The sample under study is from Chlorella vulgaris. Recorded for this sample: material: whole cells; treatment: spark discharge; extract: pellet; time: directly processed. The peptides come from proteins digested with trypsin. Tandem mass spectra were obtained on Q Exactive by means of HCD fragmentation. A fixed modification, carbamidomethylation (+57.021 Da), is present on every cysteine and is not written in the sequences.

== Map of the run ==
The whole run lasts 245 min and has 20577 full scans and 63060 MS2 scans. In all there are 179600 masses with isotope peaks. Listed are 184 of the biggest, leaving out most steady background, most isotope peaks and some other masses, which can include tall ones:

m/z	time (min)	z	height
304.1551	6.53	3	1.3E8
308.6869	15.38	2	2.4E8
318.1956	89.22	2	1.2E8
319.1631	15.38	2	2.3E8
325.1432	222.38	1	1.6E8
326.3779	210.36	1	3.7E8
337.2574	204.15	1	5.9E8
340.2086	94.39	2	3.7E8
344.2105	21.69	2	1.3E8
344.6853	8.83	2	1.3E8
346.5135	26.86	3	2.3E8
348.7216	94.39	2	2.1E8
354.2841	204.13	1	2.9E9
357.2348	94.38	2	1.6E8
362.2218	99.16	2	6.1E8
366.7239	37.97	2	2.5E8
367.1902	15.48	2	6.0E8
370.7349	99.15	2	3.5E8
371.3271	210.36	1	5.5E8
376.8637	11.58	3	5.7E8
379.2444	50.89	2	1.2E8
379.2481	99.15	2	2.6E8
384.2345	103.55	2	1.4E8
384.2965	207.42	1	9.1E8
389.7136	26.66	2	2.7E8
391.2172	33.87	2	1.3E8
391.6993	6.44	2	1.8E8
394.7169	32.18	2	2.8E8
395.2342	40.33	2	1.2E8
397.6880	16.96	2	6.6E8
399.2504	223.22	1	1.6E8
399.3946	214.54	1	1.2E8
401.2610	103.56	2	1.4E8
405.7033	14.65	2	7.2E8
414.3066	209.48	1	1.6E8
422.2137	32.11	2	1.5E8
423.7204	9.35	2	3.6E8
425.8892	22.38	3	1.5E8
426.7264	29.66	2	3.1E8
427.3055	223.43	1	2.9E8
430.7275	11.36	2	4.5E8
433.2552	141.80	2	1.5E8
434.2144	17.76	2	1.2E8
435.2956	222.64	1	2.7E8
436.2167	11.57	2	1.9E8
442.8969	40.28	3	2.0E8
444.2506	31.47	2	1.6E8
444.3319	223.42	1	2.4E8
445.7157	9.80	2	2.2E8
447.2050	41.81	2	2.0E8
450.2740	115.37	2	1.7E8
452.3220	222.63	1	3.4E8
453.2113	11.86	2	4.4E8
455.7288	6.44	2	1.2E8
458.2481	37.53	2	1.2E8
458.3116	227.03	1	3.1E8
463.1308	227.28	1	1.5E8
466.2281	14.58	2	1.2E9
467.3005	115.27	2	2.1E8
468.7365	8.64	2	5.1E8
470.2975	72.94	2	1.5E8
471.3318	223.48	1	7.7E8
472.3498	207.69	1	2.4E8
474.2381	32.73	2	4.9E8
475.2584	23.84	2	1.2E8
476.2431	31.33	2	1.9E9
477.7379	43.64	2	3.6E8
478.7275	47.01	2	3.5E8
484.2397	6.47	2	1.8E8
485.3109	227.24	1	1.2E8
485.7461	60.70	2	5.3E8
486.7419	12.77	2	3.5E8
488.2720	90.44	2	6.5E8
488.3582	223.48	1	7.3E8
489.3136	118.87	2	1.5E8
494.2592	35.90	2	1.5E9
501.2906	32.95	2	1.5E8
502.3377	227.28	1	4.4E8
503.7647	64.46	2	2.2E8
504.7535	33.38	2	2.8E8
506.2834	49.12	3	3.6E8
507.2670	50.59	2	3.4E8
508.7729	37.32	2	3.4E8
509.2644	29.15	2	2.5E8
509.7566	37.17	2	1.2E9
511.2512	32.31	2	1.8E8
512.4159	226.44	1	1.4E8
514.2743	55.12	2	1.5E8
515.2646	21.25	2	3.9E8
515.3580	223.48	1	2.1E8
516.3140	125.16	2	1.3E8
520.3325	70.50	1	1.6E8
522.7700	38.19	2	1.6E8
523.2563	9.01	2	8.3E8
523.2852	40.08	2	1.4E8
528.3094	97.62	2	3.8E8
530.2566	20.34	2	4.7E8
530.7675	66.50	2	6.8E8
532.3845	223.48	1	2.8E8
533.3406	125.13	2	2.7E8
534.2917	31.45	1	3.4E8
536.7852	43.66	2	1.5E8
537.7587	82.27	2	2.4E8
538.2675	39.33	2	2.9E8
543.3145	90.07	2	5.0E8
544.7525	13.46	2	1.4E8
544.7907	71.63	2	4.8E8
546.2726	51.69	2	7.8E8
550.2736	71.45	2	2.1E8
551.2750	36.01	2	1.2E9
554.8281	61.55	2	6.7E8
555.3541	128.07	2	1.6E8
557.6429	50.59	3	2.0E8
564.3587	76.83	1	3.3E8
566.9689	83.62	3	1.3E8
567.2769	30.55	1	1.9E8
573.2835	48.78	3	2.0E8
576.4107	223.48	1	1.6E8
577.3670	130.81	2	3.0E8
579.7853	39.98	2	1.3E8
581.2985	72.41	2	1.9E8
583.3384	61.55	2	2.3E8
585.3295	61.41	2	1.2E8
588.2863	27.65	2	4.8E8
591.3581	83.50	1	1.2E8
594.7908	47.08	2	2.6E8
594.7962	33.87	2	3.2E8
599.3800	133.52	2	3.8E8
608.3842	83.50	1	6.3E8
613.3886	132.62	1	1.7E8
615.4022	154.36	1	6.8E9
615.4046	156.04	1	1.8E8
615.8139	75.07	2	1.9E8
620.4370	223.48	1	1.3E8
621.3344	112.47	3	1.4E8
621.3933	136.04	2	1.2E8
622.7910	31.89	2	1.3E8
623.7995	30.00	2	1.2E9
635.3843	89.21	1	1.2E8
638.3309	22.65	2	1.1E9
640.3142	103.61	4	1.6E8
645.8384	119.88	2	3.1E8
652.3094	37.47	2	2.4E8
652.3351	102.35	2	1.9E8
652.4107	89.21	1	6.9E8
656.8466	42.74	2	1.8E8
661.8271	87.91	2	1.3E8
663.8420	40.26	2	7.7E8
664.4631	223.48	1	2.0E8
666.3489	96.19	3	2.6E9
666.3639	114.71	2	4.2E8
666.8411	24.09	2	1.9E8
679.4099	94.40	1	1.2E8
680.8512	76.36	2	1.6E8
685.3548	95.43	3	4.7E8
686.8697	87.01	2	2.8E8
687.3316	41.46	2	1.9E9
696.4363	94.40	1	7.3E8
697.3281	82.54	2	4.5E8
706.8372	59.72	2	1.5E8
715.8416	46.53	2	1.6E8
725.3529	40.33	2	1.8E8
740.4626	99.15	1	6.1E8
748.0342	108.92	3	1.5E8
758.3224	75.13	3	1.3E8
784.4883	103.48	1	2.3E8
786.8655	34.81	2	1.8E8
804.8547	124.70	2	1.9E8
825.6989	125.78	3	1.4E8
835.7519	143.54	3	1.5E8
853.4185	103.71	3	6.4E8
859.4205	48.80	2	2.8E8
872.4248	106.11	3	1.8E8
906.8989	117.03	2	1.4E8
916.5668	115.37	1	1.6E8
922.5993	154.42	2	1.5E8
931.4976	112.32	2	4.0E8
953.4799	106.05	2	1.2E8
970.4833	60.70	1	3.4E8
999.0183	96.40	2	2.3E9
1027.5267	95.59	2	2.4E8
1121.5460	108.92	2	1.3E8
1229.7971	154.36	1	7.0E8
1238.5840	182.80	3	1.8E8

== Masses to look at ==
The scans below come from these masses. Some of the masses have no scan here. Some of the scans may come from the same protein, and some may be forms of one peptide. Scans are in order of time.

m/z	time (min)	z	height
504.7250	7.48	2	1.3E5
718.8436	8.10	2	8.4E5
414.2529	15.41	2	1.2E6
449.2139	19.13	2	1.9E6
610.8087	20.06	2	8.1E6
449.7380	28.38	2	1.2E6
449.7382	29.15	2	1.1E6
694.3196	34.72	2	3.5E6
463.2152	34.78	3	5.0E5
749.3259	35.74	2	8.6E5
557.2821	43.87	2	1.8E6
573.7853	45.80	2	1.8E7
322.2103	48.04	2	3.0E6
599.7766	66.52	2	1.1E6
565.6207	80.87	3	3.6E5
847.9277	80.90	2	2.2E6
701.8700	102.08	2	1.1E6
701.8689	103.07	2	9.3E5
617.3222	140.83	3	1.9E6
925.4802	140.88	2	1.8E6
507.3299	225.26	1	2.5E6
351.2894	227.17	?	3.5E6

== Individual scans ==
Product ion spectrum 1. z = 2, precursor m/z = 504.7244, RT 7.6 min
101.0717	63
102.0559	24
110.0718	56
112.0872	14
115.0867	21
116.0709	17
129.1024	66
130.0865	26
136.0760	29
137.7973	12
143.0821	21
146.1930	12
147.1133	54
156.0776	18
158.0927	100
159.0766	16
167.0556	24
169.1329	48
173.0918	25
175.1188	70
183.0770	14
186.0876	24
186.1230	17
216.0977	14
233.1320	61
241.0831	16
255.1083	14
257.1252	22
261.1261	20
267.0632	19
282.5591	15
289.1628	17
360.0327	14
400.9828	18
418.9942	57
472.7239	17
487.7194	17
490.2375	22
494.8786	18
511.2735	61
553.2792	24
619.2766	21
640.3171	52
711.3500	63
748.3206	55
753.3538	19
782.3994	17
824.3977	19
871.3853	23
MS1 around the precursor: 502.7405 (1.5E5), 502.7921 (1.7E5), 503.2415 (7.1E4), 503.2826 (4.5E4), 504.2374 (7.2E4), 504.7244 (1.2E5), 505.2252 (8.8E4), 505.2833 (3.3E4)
Assignment: M(ox)LEENSNR, probability 85%
Protein: Proteasome subunit alpha type-3 (D9Q98_001303, A0A9D4U092)
Annotation: 175.1188 = y1; 289.1628 = y2; 490.2375 = y4; 619.2766 = y5; 748.3206 = y6; 261.1261 = b2; 158.0927 = y1-NH3; 233.1320 = a2; 472.7239 = prec-CH4SO++; 102.0559 = immonium E; 112.0872 = immonium R-NH3

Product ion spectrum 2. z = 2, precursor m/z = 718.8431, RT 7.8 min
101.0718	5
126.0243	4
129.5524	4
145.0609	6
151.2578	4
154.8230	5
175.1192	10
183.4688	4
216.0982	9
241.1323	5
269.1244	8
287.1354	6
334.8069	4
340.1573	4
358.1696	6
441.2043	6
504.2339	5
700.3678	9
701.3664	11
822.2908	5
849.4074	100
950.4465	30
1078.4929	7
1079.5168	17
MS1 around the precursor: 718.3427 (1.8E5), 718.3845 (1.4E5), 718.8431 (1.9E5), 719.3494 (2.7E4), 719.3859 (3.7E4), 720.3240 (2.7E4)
Assignment: AASGAQTPSSSSTQR via the M+1 peak, probability 90%
Protein: Uncharacterized protein (D9Q98_002137, A0A9D4YZZ4)
Annotation: 175.1192 = y1; 849.4074 = y8; 950.4465 = y9; 1078.4929 = y10; 287.1354 = b4; 358.1696 = b5; 269.1244 = b4-H2O; 340.1573 = b5-H2O; 145.0609 = internal SG; 216.0982 = internal ASG; 101.0718 = immonium Q

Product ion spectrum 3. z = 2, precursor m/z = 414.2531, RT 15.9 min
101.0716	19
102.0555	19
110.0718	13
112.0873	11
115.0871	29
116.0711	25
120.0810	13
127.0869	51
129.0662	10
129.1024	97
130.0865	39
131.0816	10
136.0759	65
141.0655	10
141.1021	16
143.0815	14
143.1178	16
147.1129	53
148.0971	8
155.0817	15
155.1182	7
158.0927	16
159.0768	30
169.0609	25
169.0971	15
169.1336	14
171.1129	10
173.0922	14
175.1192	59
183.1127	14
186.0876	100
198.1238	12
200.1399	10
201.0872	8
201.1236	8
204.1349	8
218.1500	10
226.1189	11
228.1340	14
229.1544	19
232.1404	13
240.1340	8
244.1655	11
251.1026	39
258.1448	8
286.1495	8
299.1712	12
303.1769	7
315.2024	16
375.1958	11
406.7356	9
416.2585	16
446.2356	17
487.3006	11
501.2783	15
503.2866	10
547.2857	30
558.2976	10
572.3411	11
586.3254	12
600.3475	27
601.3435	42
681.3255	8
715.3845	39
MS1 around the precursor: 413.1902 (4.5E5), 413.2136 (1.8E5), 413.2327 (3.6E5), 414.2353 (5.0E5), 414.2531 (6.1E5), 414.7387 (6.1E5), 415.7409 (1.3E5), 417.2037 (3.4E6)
Assignment: AALKEPAK, probability 70%
Protein: ATP synthase subunit epsilon, mitochondrial (D9Q98_004778, A0A9D4TQD6), if the peptide is right
Annotation: 147.1129 = y1; 218.1500 = y2; 315.2024 = y3; 572.3411 = y5; 143.0815 = b2; 129.1024 = y1-H2O; 130.0865 = y1-NH3; 200.1399 = y2-H2O; 201.1236 = y2-NH3; 115.0871 = a2; 102.0555 = immonium E

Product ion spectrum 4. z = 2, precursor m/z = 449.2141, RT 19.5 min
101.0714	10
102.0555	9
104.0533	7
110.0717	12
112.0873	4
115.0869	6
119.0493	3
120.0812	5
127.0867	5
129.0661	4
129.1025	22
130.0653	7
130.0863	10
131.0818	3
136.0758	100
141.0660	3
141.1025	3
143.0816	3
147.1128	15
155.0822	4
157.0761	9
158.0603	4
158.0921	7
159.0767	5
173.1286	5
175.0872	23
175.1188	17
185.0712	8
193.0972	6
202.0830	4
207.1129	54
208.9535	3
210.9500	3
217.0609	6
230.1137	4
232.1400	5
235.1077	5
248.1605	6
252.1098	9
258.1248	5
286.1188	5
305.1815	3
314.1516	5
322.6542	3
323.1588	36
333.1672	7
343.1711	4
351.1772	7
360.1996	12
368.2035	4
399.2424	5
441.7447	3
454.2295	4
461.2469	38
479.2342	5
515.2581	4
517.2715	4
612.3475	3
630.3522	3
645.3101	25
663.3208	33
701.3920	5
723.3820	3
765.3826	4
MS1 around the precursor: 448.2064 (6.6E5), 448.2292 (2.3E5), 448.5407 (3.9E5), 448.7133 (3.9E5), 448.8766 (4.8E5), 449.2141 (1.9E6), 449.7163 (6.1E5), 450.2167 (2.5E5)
Assignment: MAM(ox)ELSAK via the M+1 peak, probability 30%
Protein: Thioredoxin domain-containing protein (D9Q98_001082, A0A9D4U0T0), if the peptide is right
Annotation: 147.1128 = y1; 305.1815 = y3; 765.3826 = y7; 129.1025 = y1-H2O; 130.0863 = y1-NH3; 185.0712 = b2-H2O; 175.0872 = a2; 102.0555 = immonium E; 104.0533 = immonium M

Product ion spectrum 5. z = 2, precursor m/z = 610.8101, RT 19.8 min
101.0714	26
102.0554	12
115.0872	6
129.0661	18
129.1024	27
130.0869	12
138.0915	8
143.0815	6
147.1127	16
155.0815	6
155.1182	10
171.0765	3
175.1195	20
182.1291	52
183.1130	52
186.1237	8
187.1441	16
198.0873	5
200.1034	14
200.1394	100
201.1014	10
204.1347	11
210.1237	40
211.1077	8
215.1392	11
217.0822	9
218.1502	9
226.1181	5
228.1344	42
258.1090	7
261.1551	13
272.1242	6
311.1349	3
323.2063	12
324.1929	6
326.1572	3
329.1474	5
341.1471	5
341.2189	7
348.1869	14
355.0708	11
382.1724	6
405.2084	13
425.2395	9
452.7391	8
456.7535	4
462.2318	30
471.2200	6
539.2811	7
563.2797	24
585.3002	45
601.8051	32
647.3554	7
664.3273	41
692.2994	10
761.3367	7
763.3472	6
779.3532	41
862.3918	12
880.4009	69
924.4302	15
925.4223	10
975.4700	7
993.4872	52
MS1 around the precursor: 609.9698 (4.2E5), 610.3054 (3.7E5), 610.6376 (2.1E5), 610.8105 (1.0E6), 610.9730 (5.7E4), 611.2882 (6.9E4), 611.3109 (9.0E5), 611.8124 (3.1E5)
Assignment: QVITDTTGGSGGK, probability 99%
Protein: ATP synthase subunit epsilon, mitochondrial (D9Q98_004778, A0A9D4TQD6)
Annotation: 147.1127 = y1; 204.1347 = y2; 261.1551 = y3; 348.1869 = y4; 405.2084 = y5; 462.2318 = y6; 563.2797 = y7; 664.3273 = y8; 779.3532 = y9; 880.4009 = y10; 993.4872 = y11; 228.1344 = b2; 341.2189 = b3; 129.1024 = y1-H2O; 130.0869 = y1-NH3; 186.1237 = y2-H2O; 761.3367 = y9-H2O; 862.3918 = y10-H2O; 975.4700 = y11-H2O; 210.1237 = b2-H2O; 211.1077 = b2-NH3; 323.2063 = b3-H2O; 324.1929 = b3-NH3; 425.2395 = b4-NH3; 539.2811 = b5-H2O; 101.0714 = a1; 200.1394 = a2; 601.8051 = prec-H2O++; 187.1441 = internal IT-CO; 215.1392 = internal IT; 217.0822 = internal TD

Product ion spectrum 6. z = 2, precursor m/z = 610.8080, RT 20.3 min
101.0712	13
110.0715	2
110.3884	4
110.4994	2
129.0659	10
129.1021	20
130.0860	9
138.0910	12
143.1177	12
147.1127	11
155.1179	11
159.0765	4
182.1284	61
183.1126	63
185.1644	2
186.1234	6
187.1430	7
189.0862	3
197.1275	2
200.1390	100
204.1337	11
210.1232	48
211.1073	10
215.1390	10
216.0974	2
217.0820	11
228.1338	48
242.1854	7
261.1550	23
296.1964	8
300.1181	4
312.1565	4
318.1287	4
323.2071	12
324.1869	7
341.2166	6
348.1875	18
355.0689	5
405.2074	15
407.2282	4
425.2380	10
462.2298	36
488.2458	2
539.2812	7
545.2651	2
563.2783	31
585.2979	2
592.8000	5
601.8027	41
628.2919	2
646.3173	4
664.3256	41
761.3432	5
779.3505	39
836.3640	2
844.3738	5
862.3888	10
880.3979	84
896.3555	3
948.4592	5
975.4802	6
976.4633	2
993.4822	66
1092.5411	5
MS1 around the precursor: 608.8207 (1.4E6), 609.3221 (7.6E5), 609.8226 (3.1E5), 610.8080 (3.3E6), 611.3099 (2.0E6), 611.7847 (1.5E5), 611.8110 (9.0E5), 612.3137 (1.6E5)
Same precursor as scan 5. Recurring here: scan 5's y4, y5, y6, y7, y8, y9, y10 and y11.
Assignment: QVITDTTGGSGGK, probability 99%
Protein: ATP synthase subunit epsilon, mitochondrial (D9Q98_004778, A0A9D4TQD6)
Annotation: 147.1127 = y1; 204.1337 = y2; 261.1550 = y3; 348.1875 = y4; 405.2074 = y5; 462.2298 = y6; 563.2783 = y7; 664.3256 = y8; 779.3505 = y9; 880.3979 = y10; 993.4822 = y11; 1092.5411 = y12; 228.1338 = b2; 341.2166 = b3; 129.1021 = y1-H2O; 130.0860 = y1-NH3; 186.1234 = y2-H2O; 545.2651 = y7-H2O; 646.3173 = y8-H2O; 761.3432 = y9-H2O; 862.3888 = y10-H2O; 975.4802 = y11-H2O; 976.4633 = y11-NH3; 210.1232 = b2-H2O; 211.1073 = b2-NH3; 323.2071 = b3-H2O; 324.1869 = b3-NH3; 425.2380 = b4-NH3; 539.2812 = b5-H2O; 101.0712 = a1; 200.1390 = a2; 601.8027 = prec-H2O++; 159.0765 = internal TG; 187.1430 = internal IT-CO; 189.0862 = internal TD-CO; 197.1275 = internal IT-H2O; 215.1390 = internal IT; 216.0974 = internal TGG; 217.0820 = internal TD; 300.1181 = internal TDT-H2O; 318.1287 = internal TDT

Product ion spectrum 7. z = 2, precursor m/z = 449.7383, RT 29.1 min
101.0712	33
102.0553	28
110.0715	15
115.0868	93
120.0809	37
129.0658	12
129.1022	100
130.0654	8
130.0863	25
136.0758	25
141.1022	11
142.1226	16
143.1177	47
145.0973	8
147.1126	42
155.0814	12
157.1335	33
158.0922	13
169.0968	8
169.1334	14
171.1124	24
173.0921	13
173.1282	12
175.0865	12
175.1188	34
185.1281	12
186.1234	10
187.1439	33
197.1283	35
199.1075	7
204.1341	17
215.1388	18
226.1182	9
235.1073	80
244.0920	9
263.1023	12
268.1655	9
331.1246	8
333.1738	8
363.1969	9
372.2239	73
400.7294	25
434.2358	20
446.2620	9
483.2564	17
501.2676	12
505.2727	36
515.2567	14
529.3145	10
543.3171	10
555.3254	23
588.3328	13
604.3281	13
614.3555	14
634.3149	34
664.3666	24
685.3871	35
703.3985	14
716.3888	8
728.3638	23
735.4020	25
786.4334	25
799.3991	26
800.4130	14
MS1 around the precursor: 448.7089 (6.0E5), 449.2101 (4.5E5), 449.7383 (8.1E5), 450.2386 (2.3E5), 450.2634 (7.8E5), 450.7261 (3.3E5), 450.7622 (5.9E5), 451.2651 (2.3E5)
Assignment: VAGM(ox)TYLK, probability 90%
Protein: ATP synthase subunit epsilon, mitochondrial (D9Q98_004778, A0A9D4TQD6)
Annotation: 147.1126 = y1; 728.3638 = y6; 799.3991 = y7; 171.1124 = b2; 129.1022 = y1-H2O; 130.0863 = y1-NH3; 664.3666 = y6-CH4SO; 735.4020 = y7-CH4SO; 143.1177 = a2; 136.0758 = immonium Y
Probably co-isolated: ITAIEPAGK, charge 2, m/z 450.26; its peaks: 204.1341 = y2; 215.1388 = b2; 372.2239 = y4; 501.2676 = y5; 685.3871 = y7; 786.4334 = y8

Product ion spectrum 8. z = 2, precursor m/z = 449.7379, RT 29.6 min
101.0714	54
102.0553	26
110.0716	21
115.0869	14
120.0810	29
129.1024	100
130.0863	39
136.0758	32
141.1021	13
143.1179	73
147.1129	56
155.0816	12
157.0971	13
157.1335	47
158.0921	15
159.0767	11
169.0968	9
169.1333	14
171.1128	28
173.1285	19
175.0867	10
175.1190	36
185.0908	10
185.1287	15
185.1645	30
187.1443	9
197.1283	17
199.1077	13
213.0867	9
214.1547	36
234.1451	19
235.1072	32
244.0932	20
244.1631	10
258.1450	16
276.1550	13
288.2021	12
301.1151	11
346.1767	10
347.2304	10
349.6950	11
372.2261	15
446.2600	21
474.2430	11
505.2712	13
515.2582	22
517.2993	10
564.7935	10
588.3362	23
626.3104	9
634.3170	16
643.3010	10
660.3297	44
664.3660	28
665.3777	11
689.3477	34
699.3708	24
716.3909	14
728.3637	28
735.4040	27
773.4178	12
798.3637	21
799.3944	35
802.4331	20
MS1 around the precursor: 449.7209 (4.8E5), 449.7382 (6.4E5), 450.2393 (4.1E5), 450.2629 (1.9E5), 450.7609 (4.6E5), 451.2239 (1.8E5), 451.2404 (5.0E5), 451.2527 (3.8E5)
Same precursor as scan 7. Recurring here: scan 7's b2, y1, y6 and y7.
Assignment: VAGM(ox)TYLK, probability 90%
Protein: ATP synthase subunit epsilon, mitochondrial (D9Q98_004778, A0A9D4TQD6)
Annotation: 147.1129 = y1; 728.3637 = y6; 799.3944 = y7; 171.1128 = b2; 129.1024 = y1-H2O; 130.0863 = y1-NH3; 664.3660 = y6-CH4SO; 735.4040 = y7-CH4SO; 143.1179 = a2; 136.0758 = immonium Y

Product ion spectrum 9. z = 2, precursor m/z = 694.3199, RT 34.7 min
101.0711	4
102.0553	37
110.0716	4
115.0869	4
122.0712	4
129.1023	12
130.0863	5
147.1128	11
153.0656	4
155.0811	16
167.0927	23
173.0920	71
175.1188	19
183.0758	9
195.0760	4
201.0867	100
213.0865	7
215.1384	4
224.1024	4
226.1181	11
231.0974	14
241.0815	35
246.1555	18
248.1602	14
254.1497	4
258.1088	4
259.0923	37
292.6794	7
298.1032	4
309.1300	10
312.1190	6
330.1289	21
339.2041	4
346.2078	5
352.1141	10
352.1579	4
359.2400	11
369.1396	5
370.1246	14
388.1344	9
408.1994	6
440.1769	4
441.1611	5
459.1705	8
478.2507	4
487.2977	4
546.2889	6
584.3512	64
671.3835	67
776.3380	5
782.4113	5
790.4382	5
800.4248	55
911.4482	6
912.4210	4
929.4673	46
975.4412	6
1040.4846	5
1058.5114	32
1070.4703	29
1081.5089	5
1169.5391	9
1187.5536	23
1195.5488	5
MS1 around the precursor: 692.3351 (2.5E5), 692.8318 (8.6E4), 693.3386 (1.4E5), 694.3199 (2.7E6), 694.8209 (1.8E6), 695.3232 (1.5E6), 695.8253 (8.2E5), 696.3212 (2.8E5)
Assignment: AEEEEESPQLAR, probability 99%
Protein: Uncharacterized protein (D9Q98_002137, A0A9D4YZZ4)
Annotation: 175.1188 = y1; 246.1555 = y2; 359.2400 = y3; 487.2977 = y4; 584.3512 = y5; 671.3835 = y6; 800.4248 = y7; 929.4673 = y8; 1058.5114 = y9; 1187.5536 = y10; 201.0867 = b2; 330.1289 = b3; 459.1705 = b4; 782.4113 = y7-H2O; 1169.5391 = y10-H2O; 183.0758 = b2-H2O; 312.1190 = b3-H2O; 441.1611 = b4-H2O; 173.0920 = a2; 226.1181 = internal PQ; 231.0974 = internal EE-CO; 241.0815 = internal EE-H2O; 259.0923 = internal EE; 339.2041 = internal PQL; 370.1246 = internal EEE-H2O; 388.1344 = internal EEE; 101.0711 = immonium Q; 102.0553 = immonium E

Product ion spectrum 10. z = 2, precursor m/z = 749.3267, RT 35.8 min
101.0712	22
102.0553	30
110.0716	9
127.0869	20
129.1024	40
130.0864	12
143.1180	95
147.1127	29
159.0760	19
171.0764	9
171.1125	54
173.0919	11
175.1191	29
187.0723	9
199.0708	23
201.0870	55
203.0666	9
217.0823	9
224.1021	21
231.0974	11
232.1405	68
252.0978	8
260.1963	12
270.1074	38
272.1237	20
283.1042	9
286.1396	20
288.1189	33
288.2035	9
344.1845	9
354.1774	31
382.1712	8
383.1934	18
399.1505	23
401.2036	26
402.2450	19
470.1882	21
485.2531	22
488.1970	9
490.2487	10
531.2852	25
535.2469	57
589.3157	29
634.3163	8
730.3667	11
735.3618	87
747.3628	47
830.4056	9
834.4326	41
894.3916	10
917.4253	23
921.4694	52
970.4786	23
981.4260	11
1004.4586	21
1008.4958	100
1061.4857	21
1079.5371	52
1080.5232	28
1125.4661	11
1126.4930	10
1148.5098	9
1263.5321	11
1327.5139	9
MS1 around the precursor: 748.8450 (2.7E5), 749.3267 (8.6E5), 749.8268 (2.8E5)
Assignment: GLDSGSSM(ox)SEENLR, probability 99%
Protein: Uncharacterized protein (D9Q98_002137, A0A9D4YZZ4)
Annotation: 175.1191 = y1; 288.2035 = y2; 402.2450 = y3; 531.2852 = y4; 747.3628 = y6; 894.3916 = y7; 981.4260 = y8; 1125.4661 = y10; 171.1125 = b2; 286.1396 = b3; 917.4253 = y8-CH4SO; 1004.4586 = y9-CH4SO; 1061.4857 = y10-CH4SO; 1148.5098 = y11-CH4SO; 143.1180 = a2; 102.0553 = immonium E

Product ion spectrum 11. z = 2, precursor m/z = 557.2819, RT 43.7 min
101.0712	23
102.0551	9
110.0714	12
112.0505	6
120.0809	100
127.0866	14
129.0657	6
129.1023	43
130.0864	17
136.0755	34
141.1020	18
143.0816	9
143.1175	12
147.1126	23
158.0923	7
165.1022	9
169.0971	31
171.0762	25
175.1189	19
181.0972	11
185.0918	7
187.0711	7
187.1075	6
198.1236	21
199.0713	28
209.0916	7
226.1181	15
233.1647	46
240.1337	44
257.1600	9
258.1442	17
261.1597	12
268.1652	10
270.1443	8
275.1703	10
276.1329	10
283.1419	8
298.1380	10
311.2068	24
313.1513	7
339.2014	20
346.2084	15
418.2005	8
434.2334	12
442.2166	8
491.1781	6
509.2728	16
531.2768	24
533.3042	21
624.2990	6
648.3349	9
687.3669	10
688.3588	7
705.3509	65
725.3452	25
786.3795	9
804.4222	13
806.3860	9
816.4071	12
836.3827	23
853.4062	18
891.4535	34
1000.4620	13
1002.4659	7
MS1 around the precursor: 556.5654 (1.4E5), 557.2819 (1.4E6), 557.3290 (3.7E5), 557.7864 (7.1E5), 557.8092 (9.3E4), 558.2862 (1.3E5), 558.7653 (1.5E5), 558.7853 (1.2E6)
Assignment: IFQTDYAQK, probability 99%
Protein: Proteasome subunit alpha type-3 (D9Q98_001303, A0A9D4U092)
Annotation: 147.1126 = y1; 275.1703 = y2; 346.2084 = y3; 509.2728 = y4; 624.2990 = y5; 725.3452 = y6; 853.4062 = y7; 261.1597 = b2; 129.1023 = y1-H2O; 130.0864 = y1-NH3; 257.1600 = y2-H2O; 258.1442 = y2-NH3; 836.3827 = y7-NH3; 418.2005 = y7-H2O++; 233.1647 = a2; 101.0712 = immonium Q; 120.0809 = immonium F; 136.0755 = immonium Y

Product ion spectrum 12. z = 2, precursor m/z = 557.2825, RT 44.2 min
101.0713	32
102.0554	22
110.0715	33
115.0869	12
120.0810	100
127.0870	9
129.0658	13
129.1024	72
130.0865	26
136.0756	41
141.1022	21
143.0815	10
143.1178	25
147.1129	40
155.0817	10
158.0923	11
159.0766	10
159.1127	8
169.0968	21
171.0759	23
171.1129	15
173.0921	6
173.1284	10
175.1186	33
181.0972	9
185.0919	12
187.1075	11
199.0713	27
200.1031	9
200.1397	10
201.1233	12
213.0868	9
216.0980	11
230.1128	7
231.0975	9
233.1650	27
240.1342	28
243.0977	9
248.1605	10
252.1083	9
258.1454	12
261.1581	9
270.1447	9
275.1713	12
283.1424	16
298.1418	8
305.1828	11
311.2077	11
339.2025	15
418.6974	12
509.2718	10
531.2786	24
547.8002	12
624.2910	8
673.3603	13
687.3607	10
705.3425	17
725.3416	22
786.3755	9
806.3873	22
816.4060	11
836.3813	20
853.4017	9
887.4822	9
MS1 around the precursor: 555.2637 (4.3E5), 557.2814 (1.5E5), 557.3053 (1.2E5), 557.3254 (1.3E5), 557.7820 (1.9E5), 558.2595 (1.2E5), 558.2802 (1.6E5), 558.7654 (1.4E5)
The same precursor as scan 11. Recurring here: scan 11's b2, y1, y2, y4, y5, y6 and y7.
Assignment: IFQTDYAQK, probability 99%
Protein: Proteasome subunit alpha type-3 (D9Q98_001303, A0A9D4U092)
Annotation: 147.1129 = y1; 275.1713 = y2; 509.2718 = y4; 624.2910 = y5; 725.3416 = y6; 853.4017 = y7; 261.1581 = b2; 129.1024 = y1-H2O; 130.0865 = y1-NH3; 258.1454 = y2-NH3; 836.3813 = y7-NH3; 418.6974 = y7-NH3++; 233.1650 = a2; 101.0713 = immonium Q; 120.0810 = immonium F; 136.0756 = immonium Y

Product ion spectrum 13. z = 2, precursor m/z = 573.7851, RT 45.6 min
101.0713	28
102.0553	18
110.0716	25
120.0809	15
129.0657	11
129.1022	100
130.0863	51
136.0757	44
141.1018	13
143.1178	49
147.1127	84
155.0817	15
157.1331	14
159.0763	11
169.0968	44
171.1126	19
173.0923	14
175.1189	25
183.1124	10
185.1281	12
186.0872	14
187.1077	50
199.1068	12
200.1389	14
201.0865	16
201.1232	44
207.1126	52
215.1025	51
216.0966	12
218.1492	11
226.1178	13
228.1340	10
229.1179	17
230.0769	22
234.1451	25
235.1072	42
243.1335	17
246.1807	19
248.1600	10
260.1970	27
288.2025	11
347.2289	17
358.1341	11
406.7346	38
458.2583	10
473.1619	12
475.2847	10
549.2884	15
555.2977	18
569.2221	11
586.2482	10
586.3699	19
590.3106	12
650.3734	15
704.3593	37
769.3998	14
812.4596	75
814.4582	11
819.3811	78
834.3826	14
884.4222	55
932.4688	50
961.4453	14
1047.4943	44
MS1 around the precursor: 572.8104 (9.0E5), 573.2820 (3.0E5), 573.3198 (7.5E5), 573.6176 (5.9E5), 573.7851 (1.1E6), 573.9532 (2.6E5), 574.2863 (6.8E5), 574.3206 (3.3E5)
Assignment: VDIDNDQLSK, probability 99%
Protein: Thioredoxin domain-containing protein (D9Q98_001082, A0A9D4U0T0)
Annotation: 147.1127 = y1; 234.1451 = y2; 347.2289 = y3; 475.2847 = y4; 590.3106 = y5; 704.3593 = y6; 819.3811 = y7; 932.4688 = y8; 1047.4943 = y9; 215.1025 = b2; 129.1022 = y1-H2O; 130.0863 = y1-NH3; 458.2583 = y4-NH3; 187.1077 = a2; 358.1341 = internal NDQ; 473.1619 = internal DNDQ; 101.0713 = immonium Q

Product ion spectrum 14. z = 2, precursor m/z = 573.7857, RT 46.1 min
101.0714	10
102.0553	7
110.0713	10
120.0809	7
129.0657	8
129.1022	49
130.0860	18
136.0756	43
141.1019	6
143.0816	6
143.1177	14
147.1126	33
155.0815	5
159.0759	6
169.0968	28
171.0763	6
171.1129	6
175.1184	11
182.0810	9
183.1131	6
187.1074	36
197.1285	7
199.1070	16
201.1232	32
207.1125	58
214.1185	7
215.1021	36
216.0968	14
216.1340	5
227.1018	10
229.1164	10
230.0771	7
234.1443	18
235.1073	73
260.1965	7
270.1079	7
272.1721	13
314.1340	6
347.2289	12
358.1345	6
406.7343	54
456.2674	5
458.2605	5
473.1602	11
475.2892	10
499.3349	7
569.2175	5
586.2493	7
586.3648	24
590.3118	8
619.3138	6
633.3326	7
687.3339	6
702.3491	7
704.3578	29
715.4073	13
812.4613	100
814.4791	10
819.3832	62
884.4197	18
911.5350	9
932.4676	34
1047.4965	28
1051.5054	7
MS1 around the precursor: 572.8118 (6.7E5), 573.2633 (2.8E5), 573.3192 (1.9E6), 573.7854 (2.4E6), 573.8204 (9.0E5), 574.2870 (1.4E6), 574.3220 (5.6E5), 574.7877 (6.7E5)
The same precursor as scan 13. The peaks in common include scan 13's y2, y3, y4, y5, y6, y7, y8 and y9.
Assignment: VDIDNDQLSK, probability 99%
Protein: Thioredoxin domain-containing protein (D9Q98_001082, A0A9D4U0T0)
Annotation: 147.1126 = y1; 234.1443 = y2; 347.2289 = y3; 475.2892 = y4; 590.3118 = y5; 704.3578 = y6; 819.3832 = y7; 932.4676 = y8; 1047.4965 = y9; 215.1021 = b2; 129.1022 = y1-H2O; 130.0860 = y1-NH3; 216.1340 = y2-H2O; 458.2605 = y4-NH3; 687.3339 = y6-NH3; 187.1074 = a2; 358.1345 = internal NDQ; 473.1602 = internal DNDQ; 101.0714 = immonium Q
Probably co-isolated: AYVPESVKPR, charge 2, m/z 573.32; its peaks: 175.1184 = y1; 235.1073 = b2; 272.1721 = y2; 499.3349 = y4; 586.3648 = y5; 715.4073 = y6; 812.4613 = y7; 911.5350 = y8

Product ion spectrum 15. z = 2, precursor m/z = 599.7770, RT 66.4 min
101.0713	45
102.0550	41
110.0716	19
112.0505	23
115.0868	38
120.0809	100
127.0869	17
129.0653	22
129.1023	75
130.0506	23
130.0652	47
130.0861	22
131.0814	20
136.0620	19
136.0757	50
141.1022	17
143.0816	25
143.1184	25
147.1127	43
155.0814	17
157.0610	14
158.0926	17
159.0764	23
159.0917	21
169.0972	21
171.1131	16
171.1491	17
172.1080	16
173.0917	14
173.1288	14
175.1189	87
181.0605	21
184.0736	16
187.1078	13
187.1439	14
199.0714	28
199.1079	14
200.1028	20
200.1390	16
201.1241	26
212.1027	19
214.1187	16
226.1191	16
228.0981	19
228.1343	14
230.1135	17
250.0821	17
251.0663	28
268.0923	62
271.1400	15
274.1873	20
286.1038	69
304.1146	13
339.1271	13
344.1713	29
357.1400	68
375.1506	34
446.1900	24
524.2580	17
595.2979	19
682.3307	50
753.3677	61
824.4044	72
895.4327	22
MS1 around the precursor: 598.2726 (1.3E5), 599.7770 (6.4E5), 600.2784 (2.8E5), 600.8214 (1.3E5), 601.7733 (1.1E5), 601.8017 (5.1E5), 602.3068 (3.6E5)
Assignment: (ac)-SSSAAASAYWR, probability 99%
Protein: ATP synthase subunit epsilon, mitochondrial (D9Q98_004778, A0A9D4TQD6)
Annotation: 175.1189 = y1; 524.2580 = y3; 595.2979 = y4; 682.3307 = y5; 753.3677 = y6; 824.4044 = y7; 130.0506 = b1; 304.1146 = b3; 375.1506 = b4; 446.1900 = b5; 158.0926 = y1-NH3; 344.1713 = y2-NH3; 199.0714 = b2-H2O; 286.1038 = b3-H2O; 357.1400 = b4-H2O; 102.0550 = a1; 115.0868 = internal AA-CO; 131.0814 = internal SA-CO; 143.0816 = internal AA; 159.0764 = internal SA; 212.1027 = internal SAA-H2O; 214.1187 = internal AAA; 230.1135 = internal SAA; 136.0757 = immonium Y; 159.0917 = immonium W

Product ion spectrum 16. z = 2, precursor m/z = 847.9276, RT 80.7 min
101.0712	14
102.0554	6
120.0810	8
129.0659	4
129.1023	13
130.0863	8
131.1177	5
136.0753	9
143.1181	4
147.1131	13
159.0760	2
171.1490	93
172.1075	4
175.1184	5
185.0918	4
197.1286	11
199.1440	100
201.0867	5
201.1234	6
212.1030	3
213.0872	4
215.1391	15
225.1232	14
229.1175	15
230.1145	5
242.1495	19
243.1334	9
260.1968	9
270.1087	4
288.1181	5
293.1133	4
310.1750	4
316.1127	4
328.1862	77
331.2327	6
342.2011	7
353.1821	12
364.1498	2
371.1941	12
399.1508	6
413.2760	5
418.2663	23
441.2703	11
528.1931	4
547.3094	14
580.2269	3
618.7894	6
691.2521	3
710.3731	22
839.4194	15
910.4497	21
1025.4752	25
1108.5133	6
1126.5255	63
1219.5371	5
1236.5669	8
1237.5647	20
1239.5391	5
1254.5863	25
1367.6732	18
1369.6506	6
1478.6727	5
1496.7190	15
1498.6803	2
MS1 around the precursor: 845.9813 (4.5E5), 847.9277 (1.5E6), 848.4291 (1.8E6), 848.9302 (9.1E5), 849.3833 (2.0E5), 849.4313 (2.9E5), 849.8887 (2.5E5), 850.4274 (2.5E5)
Assignment: VVELQTDAEYESALK, probability 99%
Protein: Thioredoxin domain-containing protein (D9Q98_001082, A0A9D4U0T0)
Annotation: 147.1131 = y1; 260.1968 = y2; 331.2327 = y3; 418.2663 = y4; 547.3094 = y5; 710.3731 = y6; 839.4194 = y7; 910.4497 = y8; 1025.4752 = y9; 1126.5255 = y10; 1254.5863 = y11; 1367.6732 = y12; 1496.7190 = y13; 199.1440 = b2; 328.1862 = b3; 441.2703 = b4; 129.1023 = y1-H2O; 130.0863 = y1-NH3; 1108.5133 = y10-H2O; 1236.5669 = y11-H2O; 1237.5647 = y11-NH3; 618.7894 = y11-H2O++; 310.1750 = b3-H2O; 171.1490 = a2; 413.2760 = a4; 159.0760 = internal SA; 201.0867 = internal AE; 201.1234 = internal VE-CO; 212.1030 = internal QT-H2O; 215.1391 = internal EL-CO; 225.1232 = internal EL-H2O; 229.1175 = internal VE; 230.1145 = internal QT; 242.1495 = internal LQ; 243.1334 = internal EL; 270.1087 = internal TDA-H2O; 288.1181 = internal TDA; 293.1133 = internal EY; 316.1127 = internal DAE; 342.2011 = internal VEL; 353.1821 = internal ELQ-H2O; 364.1498 = internal AEY; 371.1941 = internal ELQ; 101.0712 = immonium Q; 102.0554 = immonium E; 136.0753 = immonium Y

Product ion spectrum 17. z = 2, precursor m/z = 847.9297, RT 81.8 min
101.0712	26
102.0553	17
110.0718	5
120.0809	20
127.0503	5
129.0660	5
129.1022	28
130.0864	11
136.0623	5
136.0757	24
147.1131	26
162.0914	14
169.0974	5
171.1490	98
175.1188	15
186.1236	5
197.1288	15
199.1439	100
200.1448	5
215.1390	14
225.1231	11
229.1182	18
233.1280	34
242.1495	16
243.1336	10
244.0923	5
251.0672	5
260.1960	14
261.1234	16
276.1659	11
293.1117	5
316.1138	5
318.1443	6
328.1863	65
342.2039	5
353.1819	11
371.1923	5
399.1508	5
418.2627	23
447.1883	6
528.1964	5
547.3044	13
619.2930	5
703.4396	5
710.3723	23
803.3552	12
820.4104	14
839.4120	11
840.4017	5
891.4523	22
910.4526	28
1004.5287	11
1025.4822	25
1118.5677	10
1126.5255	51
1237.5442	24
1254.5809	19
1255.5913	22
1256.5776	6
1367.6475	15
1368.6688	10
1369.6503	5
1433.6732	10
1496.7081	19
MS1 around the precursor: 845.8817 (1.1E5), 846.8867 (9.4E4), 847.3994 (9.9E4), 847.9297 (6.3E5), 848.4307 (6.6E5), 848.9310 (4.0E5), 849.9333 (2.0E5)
Same precursor as scan 16. Recurring here: scan 16's y5, y6, y7, y8, y9, y10, y11 and y13.
Assignment: VVELQTDAEYESALK, probability 99%
Protein: Thioredoxin domain-containing protein (D9Q98_001082, A0A9D4U0T0)
Annotation: 147.1131 = y1; 260.1960 = y2; 418.2627 = y4; 547.3044 = y5; 710.3723 = y6; 839.4120 = y7; 910.4526 = y8; 1025.4822 = y9; 1126.5255 = y10; 1254.5809 = y11; 1496.7081 = y13; 199.1439 = b2; 328.1863 = b3; 129.1022 = y1-H2O; 130.0864 = y1-NH3; 1237.5442 = y11-NH3; 171.1490 = a2; 215.1390 = internal EL-CO; 225.1231 = internal EL-H2O; 229.1182 = internal VE; 242.1495 = internal LQ; 243.1336 = internal EL; 293.1117 = internal EY; 316.1138 = internal DAE; 342.2039 = internal VEL; 353.1819 = internal ELQ-H2O; 371.1923 = internal ELQ; 101.0712 = immonium Q; 102.0553 = immonium E; 136.0757 = immonium Y; 200.1448 = b2 isotope; 1255.5913 = y11 isotope

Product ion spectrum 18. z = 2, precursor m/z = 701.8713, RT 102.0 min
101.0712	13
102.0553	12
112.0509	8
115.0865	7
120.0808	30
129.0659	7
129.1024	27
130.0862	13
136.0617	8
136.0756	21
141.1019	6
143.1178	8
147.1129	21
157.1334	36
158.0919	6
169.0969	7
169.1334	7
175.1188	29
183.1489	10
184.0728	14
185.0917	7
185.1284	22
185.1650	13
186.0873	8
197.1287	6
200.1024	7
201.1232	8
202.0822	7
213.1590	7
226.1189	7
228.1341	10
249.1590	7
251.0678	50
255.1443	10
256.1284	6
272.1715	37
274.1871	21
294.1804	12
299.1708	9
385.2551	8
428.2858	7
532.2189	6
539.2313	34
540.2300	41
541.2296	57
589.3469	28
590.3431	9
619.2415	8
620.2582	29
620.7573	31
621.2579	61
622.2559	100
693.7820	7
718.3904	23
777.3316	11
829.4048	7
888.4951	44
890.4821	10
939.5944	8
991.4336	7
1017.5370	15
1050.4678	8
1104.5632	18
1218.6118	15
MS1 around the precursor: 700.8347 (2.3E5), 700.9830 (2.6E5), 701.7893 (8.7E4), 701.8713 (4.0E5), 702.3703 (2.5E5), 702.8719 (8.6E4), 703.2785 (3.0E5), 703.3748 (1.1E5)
Assignment: ALNSEGLEGFIPR, probability 99%
Protein: Uncharacterized protein (D9Q98_002137, A0A9D4YZZ4)
Annotation: 175.1188 = y1; 272.1715 = y2; 385.2551 = y3; 589.3469 = y5; 718.3904 = y6; 888.4951 = y8; 1017.5370 = y9; 1104.5632 = y10; 1218.6118 = y11; 185.1284 = b2; 299.1708 = b3; 158.0919 = y1-NH3; 255.1443 = y2-NH3; 157.1334 = a2; 102.0553 = immonium E; 120.0808 = immonium F

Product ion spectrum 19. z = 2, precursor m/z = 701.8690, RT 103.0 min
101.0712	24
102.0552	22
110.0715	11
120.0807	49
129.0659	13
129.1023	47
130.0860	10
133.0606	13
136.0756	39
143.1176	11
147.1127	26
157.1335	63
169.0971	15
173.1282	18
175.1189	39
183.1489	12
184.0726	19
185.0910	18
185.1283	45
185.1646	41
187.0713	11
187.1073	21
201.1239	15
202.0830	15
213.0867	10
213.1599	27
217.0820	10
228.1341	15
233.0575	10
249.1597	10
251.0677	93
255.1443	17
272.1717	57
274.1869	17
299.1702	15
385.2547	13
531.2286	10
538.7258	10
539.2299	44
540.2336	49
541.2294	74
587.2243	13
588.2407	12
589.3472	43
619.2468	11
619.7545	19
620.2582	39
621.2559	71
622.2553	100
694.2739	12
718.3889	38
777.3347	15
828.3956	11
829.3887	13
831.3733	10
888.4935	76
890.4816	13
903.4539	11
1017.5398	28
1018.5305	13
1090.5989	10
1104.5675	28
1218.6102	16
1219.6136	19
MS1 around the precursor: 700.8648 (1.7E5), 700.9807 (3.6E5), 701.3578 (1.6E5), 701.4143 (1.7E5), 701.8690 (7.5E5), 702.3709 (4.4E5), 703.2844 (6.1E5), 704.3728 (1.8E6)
The same precursor as scan 18. Recurring here: scan 18's y2, y3, y5, y6, y8, y9, y10 and y11.
Assignment: ALNSEGLEGFIPR, probability 99%
Protein: Uncharacterized protein (D9Q98_002137, A0A9D4YZZ4)
Annotation: 175.1189 = y1; 272.1717 = y2; 385.2547 = y3; 589.3472 = y5; 718.3889 = y6; 888.4935 = y8; 1017.5398 = y9; 1104.5675 = y10; 1218.6102 = y11; 185.1283 = b2; 299.1702 = b3; 255.1443 = y2-NH3; 157.1335 = a2; 102.0552 = immonium E; 120.0807 = immonium F; 1219.6136 = y11 isotope

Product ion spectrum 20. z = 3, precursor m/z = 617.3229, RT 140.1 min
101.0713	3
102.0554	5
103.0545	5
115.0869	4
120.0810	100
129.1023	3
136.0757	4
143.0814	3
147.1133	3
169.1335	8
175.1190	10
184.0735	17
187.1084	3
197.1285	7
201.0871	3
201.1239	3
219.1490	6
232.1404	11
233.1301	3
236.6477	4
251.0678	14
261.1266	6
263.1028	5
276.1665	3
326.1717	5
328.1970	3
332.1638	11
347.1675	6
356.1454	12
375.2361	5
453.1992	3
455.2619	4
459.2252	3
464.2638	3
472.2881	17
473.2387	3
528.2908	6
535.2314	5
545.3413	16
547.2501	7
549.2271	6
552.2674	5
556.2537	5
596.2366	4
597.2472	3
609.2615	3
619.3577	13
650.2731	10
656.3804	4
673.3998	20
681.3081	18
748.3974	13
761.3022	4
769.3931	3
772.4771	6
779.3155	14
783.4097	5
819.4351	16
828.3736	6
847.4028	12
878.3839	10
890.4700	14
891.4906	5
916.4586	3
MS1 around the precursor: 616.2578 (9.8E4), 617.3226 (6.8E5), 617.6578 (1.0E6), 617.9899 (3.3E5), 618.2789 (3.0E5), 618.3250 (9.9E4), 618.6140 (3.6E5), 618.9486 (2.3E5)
Assignment: M(ox)IAPVFDGLAAEFPSIR, probability 99%
Protein: Thioredoxin domain-containing protein (D9Q98_001082, A0A9D4U0T0)
Annotation: 175.1190 = y1; 375.2361 = y3; 472.2881 = y4; 236.6477 = y4++; 619.3577 = y5; 748.3974 = y6; 819.4351 = y7; 890.4700 = y8; 261.1266 = b2; 332.1638 = b3; 528.2908 = b5; 847.4028 = b8; 455.2619 = y4-NH3; 197.1285 = b2-CH4SO; 783.4097 = b8-CH4SO; 233.1301 = a2; 115.0869 = internal AA-CO; 143.0814 = internal AA; 201.0871 = internal AE; 201.1239 = internal SI; 263.1028 = internal FD; 459.2252 = internal PVFD; 102.0554 = immonium E; 120.0810 = immonium F

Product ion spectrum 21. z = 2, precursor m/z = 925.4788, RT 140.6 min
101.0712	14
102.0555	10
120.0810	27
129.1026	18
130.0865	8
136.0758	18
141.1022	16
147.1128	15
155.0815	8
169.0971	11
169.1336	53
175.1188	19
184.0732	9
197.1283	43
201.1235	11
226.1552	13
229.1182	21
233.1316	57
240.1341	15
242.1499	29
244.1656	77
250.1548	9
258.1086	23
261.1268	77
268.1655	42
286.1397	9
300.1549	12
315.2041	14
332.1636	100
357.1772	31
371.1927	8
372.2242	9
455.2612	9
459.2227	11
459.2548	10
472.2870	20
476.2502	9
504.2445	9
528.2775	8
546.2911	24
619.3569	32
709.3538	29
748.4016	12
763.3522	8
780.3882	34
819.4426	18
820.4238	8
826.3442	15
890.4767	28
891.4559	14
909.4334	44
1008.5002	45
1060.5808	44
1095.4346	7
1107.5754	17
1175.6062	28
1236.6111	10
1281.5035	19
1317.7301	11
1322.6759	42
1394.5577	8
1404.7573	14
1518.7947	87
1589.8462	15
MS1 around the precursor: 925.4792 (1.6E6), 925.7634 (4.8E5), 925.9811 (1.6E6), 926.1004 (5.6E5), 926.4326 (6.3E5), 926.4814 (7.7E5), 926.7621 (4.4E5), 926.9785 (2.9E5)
The same neutral mass as scan 20, in a different charge state. Recurring here: scan 20's b2, b3, y1, y4, y5, y6, y7 and y8.
Assignment: M(ox)IAPVFDGLAAEFPSIR, probability 99%
Protein: Thioredoxin domain-containing protein (D9Q98_001082, A0A9D4U0T0)
Annotation: 175.1188 = y1; 472.2870 = y4; 619.3569 = y5; 748.4016 = y6; 819.4426 = y7; 890.4767 = y8; 1060.5808 = y10; 1175.6062 = y11; 1322.6759 = y12; 1518.7947 = y14; 1589.8462 = y15; 261.1268 = b2; 332.1636 = b3; 455.2612 = y4-NH3; 197.1283 = b2-CH4SO; 268.1655 = b3-CH4SO; 233.1316 = a2; 141.1022 = internal AP-CO; 169.0971 = internal AP; 201.1235 = internal SI; 242.1499 = internal GLA; 286.1397 = internal DGL; 357.1772 = internal DGLA; 459.2227 = internal PVFD; 102.0555 = immonium E; 120.0810 = immonium F

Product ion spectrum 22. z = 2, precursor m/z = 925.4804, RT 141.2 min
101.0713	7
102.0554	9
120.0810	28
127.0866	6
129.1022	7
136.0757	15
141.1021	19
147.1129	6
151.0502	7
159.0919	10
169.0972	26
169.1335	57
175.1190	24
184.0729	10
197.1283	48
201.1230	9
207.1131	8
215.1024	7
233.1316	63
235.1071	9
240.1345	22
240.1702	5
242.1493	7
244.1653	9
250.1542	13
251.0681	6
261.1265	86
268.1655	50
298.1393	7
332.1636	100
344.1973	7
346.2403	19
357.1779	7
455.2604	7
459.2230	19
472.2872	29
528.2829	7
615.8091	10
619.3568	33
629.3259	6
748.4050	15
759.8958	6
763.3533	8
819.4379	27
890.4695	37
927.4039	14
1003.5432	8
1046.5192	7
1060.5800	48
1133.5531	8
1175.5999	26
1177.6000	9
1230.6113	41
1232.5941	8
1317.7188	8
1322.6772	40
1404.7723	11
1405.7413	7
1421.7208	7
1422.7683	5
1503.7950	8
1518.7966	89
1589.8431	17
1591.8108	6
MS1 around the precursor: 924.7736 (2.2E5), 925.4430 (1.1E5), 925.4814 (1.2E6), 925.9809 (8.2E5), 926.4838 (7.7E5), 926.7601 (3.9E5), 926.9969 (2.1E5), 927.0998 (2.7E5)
Same neutral mass as scan 20, at another charge. Recurring here: that scan's b3, b5, y1, y4, y5, y6, y7 and y8.
Assignment: M(ox)IAPVFDGLAAEFPSIR, probability 99%
Protein: Thioredoxin domain-containing protein (D9Q98_001082, A0A9D4U0T0)
Annotation: 175.1190 = y1; 472.2872 = y4; 619.3568 = y5; 748.4050 = y6; 819.4379 = y7; 890.4695 = y8; 1003.5432 = y9; 1060.5800 = y10; 1175.5999 = y11; 1322.6772 = y12; 1421.7208 = y13; 1518.7966 = y14; 759.8958 = y14++; 1589.8431 = y15; 261.1265 = b2; 332.1636 = b3; 528.2829 = b5; 455.2604 = y4-NH3; 197.1283 = b2-CH4SO; 268.1655 = b3-CH4SO; 233.1316 = a2; 141.1021 = internal AP-CO; 169.0972 = internal AP; 201.1230 = internal SI; 242.1493 = internal GLA; 344.1973 = internal PVF; 357.1779 = internal DGLA; 459.2230 = internal PVFD; 629.3259 = internal PVFDGL; 102.0554 = immonium E; 120.0810 = immonium F

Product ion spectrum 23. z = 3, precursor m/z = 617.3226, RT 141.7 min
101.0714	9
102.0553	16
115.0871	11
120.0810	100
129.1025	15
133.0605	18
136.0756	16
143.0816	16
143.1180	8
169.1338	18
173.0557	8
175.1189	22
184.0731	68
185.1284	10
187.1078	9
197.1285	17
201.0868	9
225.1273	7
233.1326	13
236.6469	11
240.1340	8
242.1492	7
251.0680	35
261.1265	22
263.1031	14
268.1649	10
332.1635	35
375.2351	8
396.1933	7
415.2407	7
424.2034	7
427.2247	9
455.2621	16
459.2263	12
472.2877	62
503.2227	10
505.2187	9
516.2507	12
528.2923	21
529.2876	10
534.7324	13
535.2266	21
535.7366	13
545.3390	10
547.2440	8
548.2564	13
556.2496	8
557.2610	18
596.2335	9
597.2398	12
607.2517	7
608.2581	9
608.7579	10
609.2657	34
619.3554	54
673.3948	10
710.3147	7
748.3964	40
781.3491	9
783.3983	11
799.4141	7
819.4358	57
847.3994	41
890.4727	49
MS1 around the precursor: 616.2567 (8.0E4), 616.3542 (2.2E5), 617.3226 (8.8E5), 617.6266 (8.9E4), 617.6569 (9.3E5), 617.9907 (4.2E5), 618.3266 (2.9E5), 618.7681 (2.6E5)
Same neutral mass as scan 22, in a different charge state and at about the same time. Shared peaks include that scan's b2, b3, y1, y4, y5, y6, y7 and y8.
Assignment: M(ox)IAPVFDGLAAEFPSIR, probability 99%
Protein: Thioredoxin domain-containing protein (D9Q98_001082, A0A9D4U0T0)
Annotation: 175.1189 = y1; 375.2351 = y3; 472.2877 = y4; 236.6469 = y4++; 619.3554 = y5; 748.3964 = y6; 819.4358 = y7; 890.4727 = y8; 261.1265 = b2; 332.1635 = b3; 847.3994 = b8; 455.2621 = y4-NH3; 197.1285 = b2-CH4SO; 268.1649 = b3-CH4SO; 783.3983 = b8-CH4SO; 233.1326 = a2; 115.0871 = internal AA-CO; 143.0816 = internal AA; 173.0557 = internal DG; 185.1284 = internal IA; 201.0868 = internal AE; 242.1492 = internal GLA; 263.1031 = internal FD; 459.2263 = internal PVFD; 102.0553 = immonium E; 120.0810 = immonium F

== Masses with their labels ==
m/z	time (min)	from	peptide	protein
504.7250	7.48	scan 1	M(ox)LEENSNR	Proteasome subunit alpha type-3 (A0A9D4U092)
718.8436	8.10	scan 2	AASGAQTPSSSSTQR via the M+1 peak	Uncharacterized protein (A0A9D4YZZ4)
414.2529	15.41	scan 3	AALKEPAK (uncertain)	ATP synthase subunit epsilon, mitochondrial (A0A9D4TQD6), if the peptide is right
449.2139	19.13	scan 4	MAM(ox)ELSAK via the M+1 peak (only a guess)	Thioredoxin domain-containing protein (A0A9D4U0T0), if the peptide is right
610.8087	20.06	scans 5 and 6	QVITDTTGGSGGK	ATP synthase subunit epsilon, mitochondrial (A0A9D4TQD6)
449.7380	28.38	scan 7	VAGM(ox)TYLK	ATP synthase subunit epsilon, mitochondrial (A0A9D4TQD6)
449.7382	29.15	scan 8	VAGM(ox)TYLK	ATP synthase subunit epsilon, mitochondrial (A0A9D4TQD6)
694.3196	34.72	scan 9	AEEEEESPQLAR	Uncharacterized protein (A0A9D4YZZ4)
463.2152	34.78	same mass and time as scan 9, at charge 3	AEEEEESPQLAR	Uncharacterized protein (A0A9D4YZZ4)
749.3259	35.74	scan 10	GLDSGSSM(ox)SEENLR	Uncharacterized protein (A0A9D4YZZ4)
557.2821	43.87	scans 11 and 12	IFQTDYAQK	Proteasome subunit alpha type-3 (A0A9D4U092)
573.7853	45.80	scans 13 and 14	VDIDNDQLSK	Thioredoxin domain-containing protein (A0A9D4U0T0)
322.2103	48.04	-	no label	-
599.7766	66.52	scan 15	(ac)-SSSAAASAYWR	ATP synthase subunit epsilon, mitochondrial (A0A9D4TQD6)
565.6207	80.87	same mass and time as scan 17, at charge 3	VVELQTDAEYESALK	Thioredoxin domain-containing protein (A0A9D4U0T0)
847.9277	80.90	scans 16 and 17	VVELQTDAEYESALK	Thioredoxin domain-containing protein (A0A9D4U0T0)
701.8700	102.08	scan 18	ALNSEGLEGFIPR	Uncharacterized protein (A0A9D4YZZ4)
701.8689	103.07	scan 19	ALNSEGLEGFIPR	Uncharacterized protein (A0A9D4YZZ4)
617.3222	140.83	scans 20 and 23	M(ox)IAPVFDGLAAEFPSIR	Thioredoxin domain-containing protein (A0A9D4U0T0)
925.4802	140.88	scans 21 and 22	M(ox)IAPVFDGLAAEFPSIR	Thioredoxin domain-containing protein (A0A9D4U0T0)
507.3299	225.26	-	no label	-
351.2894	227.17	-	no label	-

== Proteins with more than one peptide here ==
- Scans 1, 11 and 12: 2 peptides of Proteasome subunit alpha type-3 (D9Q98_001303, A0A9D4U092). These scans cover residues 21-29 and 58-65 of its 248 residues.
- Scans 2, 9, 10, 18 and 19: 4 peptides of Uncharacterized protein (D9Q98_002137, A0A9D4YZZ4). These scans cover residues 56-84, 97-108 and 111-123 of its 191 residues.
- Scans 5, 6, 7, 8 and 15: 3 peptides of ATP synthase subunit epsilon, mitochondrial (D9Q98_004778, A0A9D4TQD6). These scans cover residues 2-20 and 62-74 of its 76 residues. Scan 3 may belong here too.
- Scans 13, 14, 16, 17, 20, 21, 22 and 23: 3 peptides of Thioredoxin domain-containing protein (D9Q98_001082, A0A9D4U0T0). These scans cover residues 36-50, 73-89 and 93-102 of its 145 residues. Scan 4 may belong here too.